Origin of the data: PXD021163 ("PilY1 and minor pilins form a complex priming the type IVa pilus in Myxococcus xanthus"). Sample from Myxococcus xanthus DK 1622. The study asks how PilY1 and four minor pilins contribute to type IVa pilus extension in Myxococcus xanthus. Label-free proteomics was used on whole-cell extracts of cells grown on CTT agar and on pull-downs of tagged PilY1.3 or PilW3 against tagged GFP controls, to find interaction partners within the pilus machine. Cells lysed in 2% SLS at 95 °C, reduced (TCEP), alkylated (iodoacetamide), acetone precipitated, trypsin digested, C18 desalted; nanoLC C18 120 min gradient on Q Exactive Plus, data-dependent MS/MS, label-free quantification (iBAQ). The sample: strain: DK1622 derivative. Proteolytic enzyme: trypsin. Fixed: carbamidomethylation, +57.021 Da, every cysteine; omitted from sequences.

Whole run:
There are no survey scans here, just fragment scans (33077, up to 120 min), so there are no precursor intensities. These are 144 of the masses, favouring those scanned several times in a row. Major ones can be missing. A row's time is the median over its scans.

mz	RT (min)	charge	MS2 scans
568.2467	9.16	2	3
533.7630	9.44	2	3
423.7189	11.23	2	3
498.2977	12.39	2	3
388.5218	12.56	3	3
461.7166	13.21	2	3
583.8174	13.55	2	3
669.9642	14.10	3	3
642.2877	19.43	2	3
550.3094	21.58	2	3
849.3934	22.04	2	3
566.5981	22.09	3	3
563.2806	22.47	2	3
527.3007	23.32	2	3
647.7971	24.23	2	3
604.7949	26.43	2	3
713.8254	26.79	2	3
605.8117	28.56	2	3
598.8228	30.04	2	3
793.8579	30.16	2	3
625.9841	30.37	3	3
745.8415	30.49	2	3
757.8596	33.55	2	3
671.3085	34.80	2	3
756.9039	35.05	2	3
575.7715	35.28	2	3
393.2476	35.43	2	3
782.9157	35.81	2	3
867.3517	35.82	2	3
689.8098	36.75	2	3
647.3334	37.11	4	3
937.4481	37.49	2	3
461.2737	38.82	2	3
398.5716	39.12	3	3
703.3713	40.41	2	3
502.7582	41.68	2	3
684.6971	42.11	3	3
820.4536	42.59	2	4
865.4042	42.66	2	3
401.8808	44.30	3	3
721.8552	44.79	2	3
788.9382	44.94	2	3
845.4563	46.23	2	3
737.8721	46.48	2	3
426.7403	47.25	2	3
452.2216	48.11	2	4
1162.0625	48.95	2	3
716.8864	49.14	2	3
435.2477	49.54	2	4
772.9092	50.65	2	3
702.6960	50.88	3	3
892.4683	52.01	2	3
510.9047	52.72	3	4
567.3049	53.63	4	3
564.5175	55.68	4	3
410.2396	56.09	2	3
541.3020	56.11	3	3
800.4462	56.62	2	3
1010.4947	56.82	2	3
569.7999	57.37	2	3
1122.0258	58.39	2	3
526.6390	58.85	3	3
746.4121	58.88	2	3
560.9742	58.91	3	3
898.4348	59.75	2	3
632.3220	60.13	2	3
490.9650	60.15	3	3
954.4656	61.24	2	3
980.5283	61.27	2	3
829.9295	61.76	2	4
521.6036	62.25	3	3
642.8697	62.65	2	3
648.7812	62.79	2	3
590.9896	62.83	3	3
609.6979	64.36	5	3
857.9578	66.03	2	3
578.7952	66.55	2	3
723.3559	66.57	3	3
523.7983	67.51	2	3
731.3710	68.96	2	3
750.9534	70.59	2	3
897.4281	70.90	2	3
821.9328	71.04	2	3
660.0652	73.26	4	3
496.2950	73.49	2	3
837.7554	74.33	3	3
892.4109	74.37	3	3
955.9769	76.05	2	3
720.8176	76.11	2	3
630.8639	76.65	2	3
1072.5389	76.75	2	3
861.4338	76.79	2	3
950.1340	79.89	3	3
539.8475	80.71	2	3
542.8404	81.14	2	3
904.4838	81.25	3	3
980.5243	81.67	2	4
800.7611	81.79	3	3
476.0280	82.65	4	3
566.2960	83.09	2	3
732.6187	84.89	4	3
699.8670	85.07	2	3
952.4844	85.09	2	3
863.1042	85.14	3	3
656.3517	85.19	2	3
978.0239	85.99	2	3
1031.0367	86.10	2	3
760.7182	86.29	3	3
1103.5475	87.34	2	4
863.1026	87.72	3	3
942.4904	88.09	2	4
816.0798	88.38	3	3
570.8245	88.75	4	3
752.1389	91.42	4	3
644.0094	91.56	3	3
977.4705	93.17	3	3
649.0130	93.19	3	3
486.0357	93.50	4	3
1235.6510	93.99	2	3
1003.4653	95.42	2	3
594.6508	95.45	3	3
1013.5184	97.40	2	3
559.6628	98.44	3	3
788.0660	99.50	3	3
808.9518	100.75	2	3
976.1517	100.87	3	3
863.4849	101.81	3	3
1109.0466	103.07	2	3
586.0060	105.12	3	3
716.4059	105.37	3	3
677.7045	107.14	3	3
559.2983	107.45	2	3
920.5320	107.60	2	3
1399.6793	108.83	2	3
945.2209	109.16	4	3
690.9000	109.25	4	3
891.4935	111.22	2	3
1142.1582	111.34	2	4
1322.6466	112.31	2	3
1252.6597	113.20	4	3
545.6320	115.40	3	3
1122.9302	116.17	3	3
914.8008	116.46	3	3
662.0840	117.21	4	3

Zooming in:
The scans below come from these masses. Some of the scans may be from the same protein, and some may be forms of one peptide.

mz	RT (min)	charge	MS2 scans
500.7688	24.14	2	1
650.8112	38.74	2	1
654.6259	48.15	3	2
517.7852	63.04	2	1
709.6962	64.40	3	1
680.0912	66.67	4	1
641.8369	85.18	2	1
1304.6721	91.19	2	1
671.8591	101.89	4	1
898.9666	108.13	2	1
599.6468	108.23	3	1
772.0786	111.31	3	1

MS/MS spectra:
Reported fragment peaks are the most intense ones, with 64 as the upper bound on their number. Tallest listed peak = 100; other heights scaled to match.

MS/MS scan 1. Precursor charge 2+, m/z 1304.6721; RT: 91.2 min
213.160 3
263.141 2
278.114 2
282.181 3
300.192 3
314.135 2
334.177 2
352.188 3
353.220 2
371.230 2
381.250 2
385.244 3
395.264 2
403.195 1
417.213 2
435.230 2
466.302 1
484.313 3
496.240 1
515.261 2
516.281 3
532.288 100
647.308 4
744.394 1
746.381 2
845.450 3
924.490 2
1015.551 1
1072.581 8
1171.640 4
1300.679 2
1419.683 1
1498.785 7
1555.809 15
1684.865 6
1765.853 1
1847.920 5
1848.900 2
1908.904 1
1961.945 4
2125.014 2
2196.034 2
Proposed sequence: VLSIAYNYEGPTEVGGLVVDPPYR
Reliability: 0.99
Peak identities:
213.160 3 b2
263.141 2 unknown
278.114 2 int(YN)
282.181 3 b3-H2O
300.192 3 b3
314.135 2 unknown
334.177 2 unknown
352.188 3 unknown
353.220 2 unknown
371.230 2 unknown
381.250 2 unknown
385.244 3 int(LSIA)
395.264 2 b4-H2O
403.195 1 unknown
417.213 2 unknown
435.230 2 y3
466.302 1 b5-H2O
484.313 3 b5
496.240 1 unknown
515.261 2 y4-NH3
516.281 3 unknown
532.288 100 y4
647.308 4 y5
744.394 1 b7-NH3
746.381 2 y6
845.450 3 y7
924.490 2 b8
1015.551 1 y9
1072.581 8 y10
1171.640 4 y11
1300.679 2 y12
1419.683 1 b13-H2O
1498.785 7 y14
1555.809 15 y15
1684.865 6 y16
1765.853 1 unknown
1847.920 5 y17
1848.900 2 unknown
1908.904 1 unknown
1961.945 4 y18
2125.014 2 y19
2196.034 2 y20

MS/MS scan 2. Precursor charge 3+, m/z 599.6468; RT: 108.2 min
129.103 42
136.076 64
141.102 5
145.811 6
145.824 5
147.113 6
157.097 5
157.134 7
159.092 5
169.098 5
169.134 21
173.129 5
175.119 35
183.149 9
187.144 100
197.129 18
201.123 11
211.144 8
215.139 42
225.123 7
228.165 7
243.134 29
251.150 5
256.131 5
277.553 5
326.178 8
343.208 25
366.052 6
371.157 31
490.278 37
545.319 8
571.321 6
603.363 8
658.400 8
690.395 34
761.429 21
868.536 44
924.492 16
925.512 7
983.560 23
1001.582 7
Proposed sequence: ELFPASDIYASLFPAR
Reliability: 0.99
Peak identities:
129.103 42 unknown
136.076 64 imm. Y
141.102 5 int(PA-CO)
145.811 6 unknown
145.824 5 unknown
147.113 6 unknown
157.097 5 unknown
157.134 7 unknown
159.092 5 unknown
169.098 5 int(PA)
169.134 21 unknown
173.129 5 int(SL-CO)
175.119 35 y1
183.149 9 unknown
187.144 100 unknown
197.129 18 unknown
201.123 11 int(SL)
211.144 8 unknown
215.139 42 a2
225.123 7 b2-H2O
228.165 7 unknown
243.134 29 b2
251.150 5 unknown
256.131 5 int(PAS)
277.553 5 unknown
326.178 8 y3-NH3
343.208 25 y3
366.052 6 unknown
371.157 31 int(PASD)
490.278 37 y4
545.319 8 unknown
571.321 6 unknown
603.363 8 y5
658.400 8 unknown
690.395 34 y6
761.429 21 y7
868.536 44 unknown
924.492 16 y8
925.512 7 unknown
983.560 23 unknown
1001.582 7 unknown

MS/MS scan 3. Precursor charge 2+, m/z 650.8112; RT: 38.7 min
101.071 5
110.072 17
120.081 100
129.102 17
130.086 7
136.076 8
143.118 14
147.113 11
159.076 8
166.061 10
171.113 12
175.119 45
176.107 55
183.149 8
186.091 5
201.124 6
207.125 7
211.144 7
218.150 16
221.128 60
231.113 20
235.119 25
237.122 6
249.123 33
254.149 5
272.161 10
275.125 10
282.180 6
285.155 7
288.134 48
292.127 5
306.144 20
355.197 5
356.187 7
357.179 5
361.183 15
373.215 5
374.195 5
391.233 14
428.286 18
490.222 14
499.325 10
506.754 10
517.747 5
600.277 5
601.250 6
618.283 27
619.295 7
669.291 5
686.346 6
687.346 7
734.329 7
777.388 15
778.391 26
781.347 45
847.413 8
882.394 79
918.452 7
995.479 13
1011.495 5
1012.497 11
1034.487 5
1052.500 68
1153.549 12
Proposed sequence: FTGLTYQEADR
Reliability: 0.99
Peak identities:
101.071 5 imm. Q
110.072 17 unknown
120.081 100 imm. F
129.102 17 unknown
130.086 7 unknown
136.076 8 imm. Y
143.118 14 int(GL-CO)
147.113 11 unknown
159.076 8 int(TG)
166.061 10 unknown
171.113 12 int(GL)
175.119 45 y1
176.107 55 unknown
183.149 8 unknown
186.091 5 unknown
201.124 6 unknown
207.125 7 unknown
211.144 7 unknown
218.150 16 unknown
221.128 60 a2
231.113 20 b2-H2O
235.119 25 unknown
237.122 6 unknown
249.123 33 b2
254.149 5 int(TGL-H2O)
272.161 10 int(TGL)
275.125 10 unknown
282.180 6 unknown
285.155 7 unknown
288.134 48 b3-H2O
292.127 5 int(YQ)
306.144 20 b3
355.197 5 unknown
356.187 7 unknown
357.179 5 unknown
361.183 15 y3
373.215 5 unknown
374.195 5 unknown
391.233 14 unknown
428.286 18 unknown
490.222 14 y4
499.325 10 unknown
506.754 10 unknown
517.747 5 y9-H2O++
600.277 5 y5-H2O
601.250 6 unknown
618.283 27 y5
619.295 7 unknown
669.291 5 unknown
686.346 6 unknown
687.346 7 unknown
734.329 7 unknown
777.388 15 unknown
778.391 26 unknown
781.347 45 y6
847.413 8 unknown
882.394 79 y7
918.452 7 unknown
995.479 13 y8
1011.495 5 unknown
1012.497 11 unknown
1034.487 5 y9-H2O
1052.500 68 y9
1153.549 12 y10

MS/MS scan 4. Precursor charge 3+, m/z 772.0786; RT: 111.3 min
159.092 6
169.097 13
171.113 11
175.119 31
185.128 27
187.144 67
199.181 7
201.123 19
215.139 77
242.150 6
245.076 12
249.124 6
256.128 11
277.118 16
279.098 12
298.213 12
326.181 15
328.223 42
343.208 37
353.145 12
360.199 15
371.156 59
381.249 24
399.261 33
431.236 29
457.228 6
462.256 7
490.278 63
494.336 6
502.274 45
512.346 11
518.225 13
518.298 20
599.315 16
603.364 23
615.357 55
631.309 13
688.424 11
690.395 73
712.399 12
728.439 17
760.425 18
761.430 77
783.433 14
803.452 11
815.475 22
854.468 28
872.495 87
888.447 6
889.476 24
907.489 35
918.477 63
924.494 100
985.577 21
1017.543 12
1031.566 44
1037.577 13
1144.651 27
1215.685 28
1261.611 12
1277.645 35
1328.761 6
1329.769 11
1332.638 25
Against scan 2, this peptide measures about 517.30 Da heavier. Shared peaks include that scan's y1, y3, y4, y5, y6, y7 and y8. Moved by the same mass: scan 2's b2 to 760.425 (b6 here).
Proposed sequence: EFIKELFPASDIYASLFPAR
Reliability: 0.99
Peak identities:
159.092 6 unknown
169.097 13 unknown
171.113 11 unknown
175.119 31 y1
185.128 27 unknown
187.144 67 unknown
199.181 7 unknown
201.123 19 unknown
215.139 77 unknown
242.150 6 unknown
245.076 12 unknown
249.124 6 a2
256.128 11 int(PAS)
277.118 16 b2
279.098 12 unknown
298.213 12 unknown
326.181 15 y3-NH3
328.223 42 unknown
343.208 37 y3
353.145 12 unknown
360.199 15 unknown
371.156 59 int(PASD)
381.249 24 unknown
399.261 33 unknown
431.236 29 unknown
457.228 6 unknown
462.256 7 unknown
490.278 63 y4
494.336 6 unknown
502.274 45 unknown
512.346 11 unknown
518.225 13 unknown
518.298 20 b4
599.315 16 unknown
603.364 23 y5
615.357 55 unknown
631.309 13 unknown
688.424 11 unknown
690.395 73 y6
712.399 12 unknown
728.439 17 unknown
760.425 18 b6
761.430 77 y7
783.433 14 unknown
803.452 11 unknown
815.475 22 unknown
854.468 28 unknown
872.495 87 unknown
888.447 6 unknown
889.476 24 b7-H2O
907.489 35 b7
918.477 63 unknown
924.494 100 y8
985.577 21 unknown
1017.543 12 unknown
1031.566 44 unknown
1037.577 13 y9
1144.651 27 unknown
1215.685 28 unknown
1261.611 12 unknown
1277.645 35 b11
1328.761 6 unknown
1329.769 11 unknown
1332.638 25 unknown
Probably co-isolated: KDGQAVLAAYDEALGSLLAAANR, 3+, precursor 773.08. Ions: 360.199 = y3, 431.236 = y4, 502.274 = y5, 599.315 = b6, 615.357 = y6, 712.399 = b7, 728.439 = y7, 783.433 = b8, 815.475 = y8, 854.468 = b9, 872.495 = y9, 985.577 = y10, 1017.543 = b10, 1261.611 = b12, 1332.638 = b13

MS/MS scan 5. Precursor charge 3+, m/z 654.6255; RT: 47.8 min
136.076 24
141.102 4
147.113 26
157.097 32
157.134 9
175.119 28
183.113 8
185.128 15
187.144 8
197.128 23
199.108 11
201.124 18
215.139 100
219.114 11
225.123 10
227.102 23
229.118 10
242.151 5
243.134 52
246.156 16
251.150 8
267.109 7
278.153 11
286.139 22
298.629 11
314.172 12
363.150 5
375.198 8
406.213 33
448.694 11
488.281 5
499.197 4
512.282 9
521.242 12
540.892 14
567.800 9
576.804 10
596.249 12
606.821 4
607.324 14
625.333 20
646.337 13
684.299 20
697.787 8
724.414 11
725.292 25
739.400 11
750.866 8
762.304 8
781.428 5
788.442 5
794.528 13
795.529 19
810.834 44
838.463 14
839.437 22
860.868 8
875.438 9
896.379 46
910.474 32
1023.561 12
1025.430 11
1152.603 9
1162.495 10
Proposed sequence: EIVPEMTHEPDYDGAMK
Reliability: 0.99
Peak identities:
136.076 24 imm. Y
141.102 4 unknown
147.113 26 y1
157.097 32 unknown
157.134 9 unknown
175.119 28 unknown
183.113 8 unknown
185.128 15 unknown
187.144 8 unknown
197.128 23 int(VP)
199.108 11 int(PE-CO)
201.124 18 unknown
215.139 100 a2
219.114 11 unknown
225.123 10 b2-H2O
227.102 23 int(PE)
229.118 10 unknown
242.151 5 unknown
243.134 52 b2
246.156 16 unknown
251.150 8 unknown
267.109 7 int(HE)
278.153 11 y2
286.139 22 unknown
298.629 11 unknown
314.172 12 unknown
363.150 5 unknown
375.198 8 unknown
406.213 33 y4
448.694 11 y8++
488.281 5 unknown
499.197 4 int(EMTH)
512.282 9 unknown
521.242 12 y5
540.892 14 y14+++
567.800 9 unknown
576.804 10 unknown
596.249 12 int(PEMTH)
606.821 4 unknown
607.324 14 unknown
625.333 20 unknown
646.337 13 unknown
684.299 20 y6
697.787 8 y12++
724.414 11 unknown
725.292 25 int(PEMTHE)
739.400 11 unknown
750.866 8 unknown
762.304 8 y13++
781.428 5 unknown
788.442 5 unknown
794.528 13 unknown
795.529 19 unknown
810.834 44 y14++
838.463 14 unknown
839.437 22 unknown
860.868 8 unknown
875.438 9 unknown
896.379 46 y8
910.474 32 unknown
1023.561 12 unknown
1025.430 11 y9
1152.603 9 unknown
1162.495 10 y10

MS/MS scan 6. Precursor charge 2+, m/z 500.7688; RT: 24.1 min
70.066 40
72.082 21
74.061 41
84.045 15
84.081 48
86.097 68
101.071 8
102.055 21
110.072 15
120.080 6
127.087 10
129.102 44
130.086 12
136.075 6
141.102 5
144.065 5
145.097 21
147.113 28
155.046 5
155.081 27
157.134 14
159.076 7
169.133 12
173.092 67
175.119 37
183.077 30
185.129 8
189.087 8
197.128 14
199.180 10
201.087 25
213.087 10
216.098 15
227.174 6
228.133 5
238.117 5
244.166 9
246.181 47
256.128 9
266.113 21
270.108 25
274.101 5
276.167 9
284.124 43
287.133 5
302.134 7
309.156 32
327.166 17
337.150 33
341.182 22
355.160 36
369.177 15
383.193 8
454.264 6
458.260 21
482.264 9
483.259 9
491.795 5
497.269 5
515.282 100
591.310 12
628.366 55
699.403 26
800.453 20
Proposed sequence: EATALGPDVK
Reliability: 0.99
Peak identities:
70.066 40 imm. P
72.082 21 imm. V
74.061 41 imm. T
84.045 15 imm. E-H2O
84.081 48 imm. K-NH3
86.097 68 imm. L/I
101.071 8 unknown
102.055 21 a1
110.072 15 unknown
120.080 6 unknown
127.087 10 int(GP-CO)
129.102 44 y1-H2O
130.086 12 y1-NH3
136.075 6 unknown
141.102 5 unknown
144.065 5 unknown
145.097 21 unknown
147.113 28 y1
155.046 5 unknown
155.081 27 int(GP)
157.134 14 int(AL-CO)
159.076 7 unknown
169.133 12 unknown
173.092 67 a2
175.119 37 unknown
183.077 30 b2-H2O
185.129 8 int(AL)
189.087 8 unknown
197.128 14 unknown
199.180 10 unknown
201.087 25 b2
213.087 10 int(PD)
216.098 15 unknown
227.174 6 unknown
228.133 5 unknown
238.117 5 unknown
244.166 9 unknown
246.181 47 y2
256.128 9 unknown
266.113 21 unknown
270.108 25 int(GPD)
274.101 5 unknown
276.167 9 unknown
284.124 43 b3-H2O
287.133 5 unknown
302.134 7 b3
309.156 32 unknown
327.166 17 unknown
337.150 33 unknown
341.182 22 unknown
355.160 36 b4-H2O
369.177 15 int(GPDV)
383.193 8 int(LGPD)
454.264 6 unknown
458.260 21 y4
482.264 9 unknown
483.259 9 unknown
491.795 5 unknown
497.269 5 y5-H2O
515.282 100 y5
591.310 12 unknown
628.366 55 y6
699.403 26 y7
800.453 20 y8

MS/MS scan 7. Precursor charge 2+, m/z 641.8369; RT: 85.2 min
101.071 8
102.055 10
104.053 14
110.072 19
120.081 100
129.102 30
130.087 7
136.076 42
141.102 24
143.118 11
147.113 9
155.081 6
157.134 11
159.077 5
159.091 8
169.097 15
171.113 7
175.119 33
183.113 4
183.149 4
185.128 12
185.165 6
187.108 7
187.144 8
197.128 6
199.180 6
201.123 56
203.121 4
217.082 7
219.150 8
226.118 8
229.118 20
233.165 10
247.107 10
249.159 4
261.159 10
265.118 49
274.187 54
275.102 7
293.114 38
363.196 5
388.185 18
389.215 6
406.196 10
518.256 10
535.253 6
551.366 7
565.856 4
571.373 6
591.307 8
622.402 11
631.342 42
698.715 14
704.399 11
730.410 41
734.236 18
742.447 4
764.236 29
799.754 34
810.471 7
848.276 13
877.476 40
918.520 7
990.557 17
Proposed sequence: EYLFVLEDVR
Reliability: 0.99
Peak identities:
101.071 8 unknown
102.055 10 a1
104.053 14 unknown
110.072 19 unknown
120.081 100 imm. F
129.102 30 unknown
130.087 7 unknown
136.076 42 imm. Y
141.102 24 unknown
143.118 11 unknown
147.113 9 unknown
155.081 6 unknown
157.134 11 unknown
159.077 5 unknown
159.091 8 unknown
169.097 15 unknown
171.113 7 unknown
175.119 33 y1
183.113 4 unknown
183.149 4 unknown
185.128 12 unknown
185.165 6 unknown
187.108 7 unknown
187.144 8 unknown
197.128 6 unknown
199.180 6 unknown
201.123 56 unknown
203.121 4 unknown
217.082 7 unknown
219.150 8 unknown
226.118 8 unknown
229.118 20 unknown
233.165 10 int(LF-CO)
247.107 10 unknown
249.159 4 unknown
261.159 10 int(LF)
265.118 49 a2
274.187 54 y2
275.102 7 b2-H2O
293.114 38 b2
363.196 5 unknown
388.185 18 b3-H2O
389.215 6 y3
406.196 10 b3
518.256 10 y4
535.253 6 b4-H2O
551.366 7 unknown
565.856 4 unknown
571.373 6 unknown
591.307 8 unknown
622.402 11 unknown
631.342 42 y5
698.715 14 unknown
704.399 11 unknown
730.410 41 y6
734.236 18 unknown
742.447 4 unknown
764.236 29 unknown
799.754 34 unknown
810.471 7 unknown
848.276 13 unknown
877.476 40 y7
918.520 7 unknown
990.557 17 y8

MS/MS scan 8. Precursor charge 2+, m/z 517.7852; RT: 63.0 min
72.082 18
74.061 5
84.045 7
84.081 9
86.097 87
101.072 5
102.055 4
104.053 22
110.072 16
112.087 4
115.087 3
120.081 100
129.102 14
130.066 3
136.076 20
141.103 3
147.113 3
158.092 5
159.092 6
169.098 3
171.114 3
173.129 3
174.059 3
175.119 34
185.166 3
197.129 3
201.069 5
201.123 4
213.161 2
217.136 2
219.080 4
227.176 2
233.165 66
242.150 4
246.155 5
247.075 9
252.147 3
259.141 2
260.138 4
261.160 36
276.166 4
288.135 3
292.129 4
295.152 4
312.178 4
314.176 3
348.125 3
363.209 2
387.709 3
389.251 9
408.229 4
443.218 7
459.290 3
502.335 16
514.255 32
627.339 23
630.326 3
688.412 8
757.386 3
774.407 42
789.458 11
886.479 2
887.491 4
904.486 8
Proposed sequence: FLFIAMHR
Reliability: 0.99
Peak identities:
72.082 18 unknown
74.061 5 unknown
84.045 7 unknown
84.081 9 unknown
86.097 87 imm. L/I
101.072 5 unknown
102.055 4 unknown
104.053 22 imm. M
110.072 16 imm. H
112.087 4 imm. R-NH3
115.087 3 unknown
120.081 100 imm. F
129.102 14 unknown
130.066 3 unknown
136.076 20 unknown
141.103 3 unknown
147.113 3 unknown
158.092 5 y1-NH3
159.092 6 unknown
169.098 3 unknown
171.114 3 unknown
173.129 3 unknown
174.059 3 unknown
175.119 34 y1
185.166 3 unknown
197.129 3 unknown
201.069 5 unknown
201.123 4 unknown
213.161 2 unknown
217.136 2 unknown
219.080 4 unknown
227.176 2 unknown
233.165 66 a2
242.150 4 unknown
246.155 5 unknown
247.075 9 unknown
252.147 3 unknown
259.141 2 unknown
260.138 4 unknown
261.160 36 b2
276.166 4 unknown
288.135 3 unknown
292.129 4 unknown
295.152 4 y2-NH3
312.178 4 y2
314.176 3 y5++
348.125 3 unknown
363.209 2 unknown
387.709 3 y6++
389.251 9 unknown
408.229 4 b3
443.218 7 y3
459.290 3 unknown
502.335 16 unknown
514.255 32 y4
627.339 23 y5
630.326 3 unknown
688.412 8 unknown
757.386 3 y6-NH3
774.407 42 y6
789.458 11 unknown
886.479 2 unknown
887.491 4 y7
904.486 8 unknown

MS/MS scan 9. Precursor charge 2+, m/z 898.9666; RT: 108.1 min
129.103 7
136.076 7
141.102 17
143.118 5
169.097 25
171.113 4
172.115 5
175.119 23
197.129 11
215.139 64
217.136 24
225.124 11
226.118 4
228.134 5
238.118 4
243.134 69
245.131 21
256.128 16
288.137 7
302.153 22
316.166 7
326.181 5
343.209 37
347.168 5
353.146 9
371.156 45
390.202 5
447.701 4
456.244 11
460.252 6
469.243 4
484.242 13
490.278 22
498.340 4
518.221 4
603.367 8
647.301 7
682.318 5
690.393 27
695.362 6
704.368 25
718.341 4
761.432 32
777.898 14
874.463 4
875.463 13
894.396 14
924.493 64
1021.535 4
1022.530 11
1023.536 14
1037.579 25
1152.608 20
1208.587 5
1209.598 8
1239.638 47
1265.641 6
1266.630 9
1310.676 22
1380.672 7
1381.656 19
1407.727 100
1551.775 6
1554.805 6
Same neutral mass as scan 2, at another charge and at about the same time. Shared peaks include scan 2's b2, y1, y3, y4, y5, y6, y7 and y8.
Proposed sequence: ELFPASDIYASLFPAR
Reliability: 0.99
Peak identities:
129.103 7 unknown
136.076 7 imm. Y
141.102 17 int(PA-CO)
143.118 5 unknown
169.097 25 int(PA)
171.113 4 unknown
172.115 5 unknown
175.119 23 y1
197.129 11 unknown
215.139 64 a2
217.136 24 unknown
225.124 11 b2-H2O
226.118 4 unknown
228.134 5 unknown
238.118 4 int(PAS-H2O)
243.134 69 b2
245.131 21 int(FP)
256.128 16 int(PAS)
288.137 7 unknown
302.153 22 unknown
316.166 7 int(FPA)
326.181 5 y3-NH3
343.209 37 y3
347.168 5 unknown
353.146 9 unknown
371.156 45 int(PASD)
390.202 5 b3
447.701 4 unknown
456.244 11 unknown
460.252 6 unknown
469.243 4 b4-H2O
484.242 13 int(PASDI)
490.278 22 y4
498.340 4 unknown
518.221 4 unknown
603.367 8 y5
647.301 7 int(PASDIY)
682.318 5 unknown
690.393 27 y6
695.362 6 y13-H2O++
704.368 25 y13++
718.341 4 unknown
761.432 32 y7
777.898 14 y14++
874.463 4 unknown
875.463 13 unknown
894.396 14 unknown
924.493 64 y8
1021.535 4 unknown
1022.530 11 unknown
1023.536 14 unknown
1037.579 25 y9
1152.608 20 y10
1208.587 5 unknown
1209.598 8 unknown
1239.638 47 y11
1265.641 6 unknown
1266.630 9 unknown
1310.676 22 y12
1380.672 7 unknown
1381.656 19 unknown
1407.727 100 y13
1551.775 6 b14
1554.805 6 y14

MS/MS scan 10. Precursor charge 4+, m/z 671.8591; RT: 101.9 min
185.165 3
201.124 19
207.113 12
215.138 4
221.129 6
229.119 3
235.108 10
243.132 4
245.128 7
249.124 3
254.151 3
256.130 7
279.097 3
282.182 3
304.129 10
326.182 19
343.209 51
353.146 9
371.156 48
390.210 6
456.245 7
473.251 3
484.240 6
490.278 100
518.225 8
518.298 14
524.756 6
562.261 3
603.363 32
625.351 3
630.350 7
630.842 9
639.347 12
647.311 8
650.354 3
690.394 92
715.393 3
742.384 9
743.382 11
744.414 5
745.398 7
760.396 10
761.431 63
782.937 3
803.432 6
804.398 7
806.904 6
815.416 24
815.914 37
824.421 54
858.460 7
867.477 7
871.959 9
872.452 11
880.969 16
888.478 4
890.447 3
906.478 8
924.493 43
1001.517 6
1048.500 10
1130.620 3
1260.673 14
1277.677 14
Relative to scan 4, this peptide measures about 370.19 Da heavier. Recurring here: scan 4's y3, y4, y5, y6, y7 and y8. Moved by the same mass: that scan's b2 to 647.311 (b5 here), b6 to 1130.620 (b9 here), b7 to 1277.677 (b10 here).
Proposed sequence: QNKEFIKELFPASDIYASLFPAR
Reliability: 0.99
Peak identities:
185.165 3 unknown
201.124 19 int(SL)
207.113 12 int(YA-CO)
215.138 4 int(EL-CO)
221.129 6 unknown
229.119 3 int(DI)
235.108 10 int(YA)
243.132 4 int(EL)
245.128 7 int(FP)
249.124 3 unknown
254.151 3 unknown
256.130 7 int(PAS)
279.097 3 unknown
282.182 3 unknown
304.129 10 unknown
326.182 19 y3-NH3
343.209 51 y3
353.146 9 unknown
371.156 48 int(PASD)
390.210 6 unknown
456.245 7 unknown
473.251 3 y4-NH3
484.240 6 int(PASDI)
490.278 100 y4
518.225 8 unknown
518.298 14 int(KEFI)
524.756 6 unknown
562.261 3 unknown
603.363 32 y5
625.351 3 unknown
630.350 7 b10-H2O++
630.842 9 unknown
639.347 12 b10++
647.311 8 b5
650.354 3 unknown
690.394 92 y6
715.393 3 unknown
742.384 9 b6-H2O
743.382 11 unknown
744.414 5 unknown
745.398 7 unknown
760.396 10 b6
761.431 63 y7
782.937 3 unknown
803.432 6 unknown
804.398 7 unknown
806.904 6 unknown
815.416 24 b14-H2O++
815.914 37 b14-NH3++
824.421 54 b14++
858.460 7 unknown
867.477 7 unknown
871.959 9 b15-H2O++
872.452 11 b15-NH3++
880.969 16 b15++
888.478 4 unknown
890.447 3 y16-NH3++
906.478 8 y8-H2O
924.493 43 y8
1001.517 6 unknown
1048.500 10 unknown
1130.620 3 b9
1260.673 14 b10-NH3
1277.677 14 b10

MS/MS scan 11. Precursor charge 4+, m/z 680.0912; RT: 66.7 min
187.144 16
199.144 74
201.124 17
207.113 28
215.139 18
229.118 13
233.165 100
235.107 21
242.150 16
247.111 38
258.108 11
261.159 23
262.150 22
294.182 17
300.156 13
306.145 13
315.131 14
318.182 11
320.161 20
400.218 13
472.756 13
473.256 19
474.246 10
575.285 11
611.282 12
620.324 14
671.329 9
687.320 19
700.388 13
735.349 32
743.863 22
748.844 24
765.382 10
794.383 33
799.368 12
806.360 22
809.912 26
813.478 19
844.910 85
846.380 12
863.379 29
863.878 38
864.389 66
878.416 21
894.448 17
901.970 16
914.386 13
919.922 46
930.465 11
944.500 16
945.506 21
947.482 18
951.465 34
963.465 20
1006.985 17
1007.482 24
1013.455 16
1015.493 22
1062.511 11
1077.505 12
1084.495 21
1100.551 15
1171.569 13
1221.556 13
Proposed sequence: FIGAEGIQNVTTLSDYKDREFGEK
Reliability: 0.99
Peak identities:
187.144 16 unknown
199.144 74 unknown
201.124 17 unknown
207.113 28 unknown
215.139 18 unknown
229.118 13 unknown
233.165 100 a2
235.107 21 unknown
242.150 16 int(IGA)
247.111 38 unknown
258.108 11 int(GAE)
261.159 23 b2
262.150 22 unknown
294.182 17 unknown
300.156 13 int(EGI)
306.145 13 unknown
315.131 14 int(GAEG)
318.182 11 b3
320.161 20 unknown
400.218 13 unknown
472.756 13 unknown
473.256 19 unknown
474.246 10 unknown
575.285 11 b6
611.282 12 unknown
620.324 14 unknown
671.329 9 unknown
687.320 19 y11++
700.388 13 unknown
735.349 32 y12-NH3++
743.863 22 y12++
748.844 24 unknown
765.382 10 y6
794.383 33 y13++
799.368 12 unknown
806.360 22 unknown
809.912 26 unknown
813.478 19 unknown
844.910 85 y14++
846.380 12 unknown
863.379 29 y7-NH3
863.878 38 unknown
864.389 66 unknown
878.416 21 unknown
894.448 17 y15++
901.970 16 unknown
914.386 13 unknown
919.922 46 unknown
930.465 11 b9
944.500 16 unknown
945.506 21 unknown
947.482 18 unknown
951.465 34 y16++
963.465 20 unknown
1006.985 17 y17-NH3++
1007.482 24 y17-NH3++ M+1
1013.455 16 unknown
1015.493 22 y17++
1062.511 11 unknown
1077.505 12 unknown
1084.495 21 unknown
1100.551 15 y19++
1171.569 13 y9
1221.556 13 unknown
Probably co-isolated: ITKDIELFNVEDSASLDK, 3+, precursor 679.69. Ions: 215.139 = b2, 620.324 = y6, 700.388 = b6, 864.389 = y8, 963.465 = y9, 1077.505 = y10

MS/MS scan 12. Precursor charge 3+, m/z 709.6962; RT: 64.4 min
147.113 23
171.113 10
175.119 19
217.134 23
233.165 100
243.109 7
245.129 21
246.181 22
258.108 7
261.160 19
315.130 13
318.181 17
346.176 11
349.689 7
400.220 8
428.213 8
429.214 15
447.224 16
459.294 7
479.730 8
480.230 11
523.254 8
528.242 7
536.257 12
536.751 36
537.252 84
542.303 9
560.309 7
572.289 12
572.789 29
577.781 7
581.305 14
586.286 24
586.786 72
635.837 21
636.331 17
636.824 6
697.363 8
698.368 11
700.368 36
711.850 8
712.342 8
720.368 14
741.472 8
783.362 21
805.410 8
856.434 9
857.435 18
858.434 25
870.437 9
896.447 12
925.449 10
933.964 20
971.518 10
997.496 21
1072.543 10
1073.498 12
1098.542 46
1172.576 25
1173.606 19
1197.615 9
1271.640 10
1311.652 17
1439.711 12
Relative to scan 11, the neutral mass is about 590.27 Da lighter. The peaks in common include that scan's b2 and b3. Moved by the same mass, divided by the ion's charge: scan 11's y6 to 175.119 (y1 here), y9 to 581.305 (y4 here), y19++ to 805.410 (y14++ here).
Proposed sequence: FIGAEGIQNVTTLSDYKDR
Reliability: 0.99
Peak identities:
147.113 23 unknown
171.113 10 unknown
175.119 19 y1
217.134 23 unknown
233.165 100 a2
243.109 7 unknown
245.129 21 unknown
246.181 22 unknown
258.108 7 int(GAE)
261.160 19 b2
315.130 13 int(GAEG)
318.181 17 b3
346.176 11 unknown
349.689 7 unknown
400.220 8 unknown
428.213 8 int(EGIQ)
429.214 15 unknown
447.224 16 unknown
459.294 7 unknown
479.730 8 unknown
480.230 11 unknown
523.254 8 unknown
528.242 7 unknown
536.257 12 unknown
536.751 36 unknown
537.252 84 unknown
542.303 9 unknown
560.309 7 unknown
572.289 12 unknown
572.789 29 unknown
577.781 7 unknown
581.305 14 y4
586.286 24 unknown
586.786 72 unknown
635.837 21 unknown
636.331 17 unknown
636.824 6 unknown
697.363 8 unknown
698.368 11 unknown
700.368 36 unknown
711.850 8 y12-NH3++
712.342 8 unknown
720.368 14 unknown
741.472 8 unknown
783.362 21 y6
805.410 8 y14++
856.434 9 unknown
857.435 18 unknown
858.434 25 unknown
870.437 9 unknown
896.447 12 y7
925.449 10 y17-NH3++
933.964 20 y17++
971.518 10 unknown
997.496 21 y8
1072.543 10 unknown
1073.498 12 unknown
1098.542 46 y9
1172.576 25 unknown
1173.606 19 unknown
1197.615 9 y10
1271.640 10 unknown
1311.652 17 y11
1439.711 12 y12

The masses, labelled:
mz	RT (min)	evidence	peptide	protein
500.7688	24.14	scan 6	EATALGPDVK	tpx
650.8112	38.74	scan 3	FTGLTYQEADR	Arginine N-succinyltransferase (Q1CYE6)
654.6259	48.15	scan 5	EIVPEMTHEPDYDGAMK	tpx
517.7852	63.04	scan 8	FLFIAMHR	Arginine N-succinyltransferase (Q1CYE6)
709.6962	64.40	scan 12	FIGAEGIQNVTTLSDYKDR	tpx
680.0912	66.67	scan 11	FIGAEGIQNVTTLSDYKDREFGEK	tpx
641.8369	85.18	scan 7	EYLFVLEDVR	Arginine N-succinyltransferase (Q1CYE6)
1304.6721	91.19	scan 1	VLSIAYNYEGPTEVGGLVVDPPYR	Arginine N-succinyltransferase (Q1CYE6)
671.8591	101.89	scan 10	QNKEFIKELFPASDIYASLFPAR	Arginine N-succinyltransferase (Q1CYE6)
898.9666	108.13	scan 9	ELFPASDIYASLFPAR	Arginine N-succinyltransferase (Q1CYE6)
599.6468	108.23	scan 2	ELFPASDIYASLFPAR	Arginine N-succinyltransferase (Q1CYE6)
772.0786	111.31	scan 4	EFIKELFPASDIYASLFPAR	Arginine N-succinyltransferase (Q1CYE6)

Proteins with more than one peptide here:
- Scans 1, 2, 3, 4, 7, 8, 9 and 10: 7 peptides of Arginine N-succinyltransferase (MXAN_6454, Q1CYE6). These scans cover residues 56-65, 109-132, 147-154, 185-195 and 199-221 of its 341 residues.
- Scans 5, 6, 11 and 12: 4 peptides of Thiol peroxidase (tpx, Q1CYA4). These scans cover residues 74-83, 98-121 and 149-165 of its 171 residues.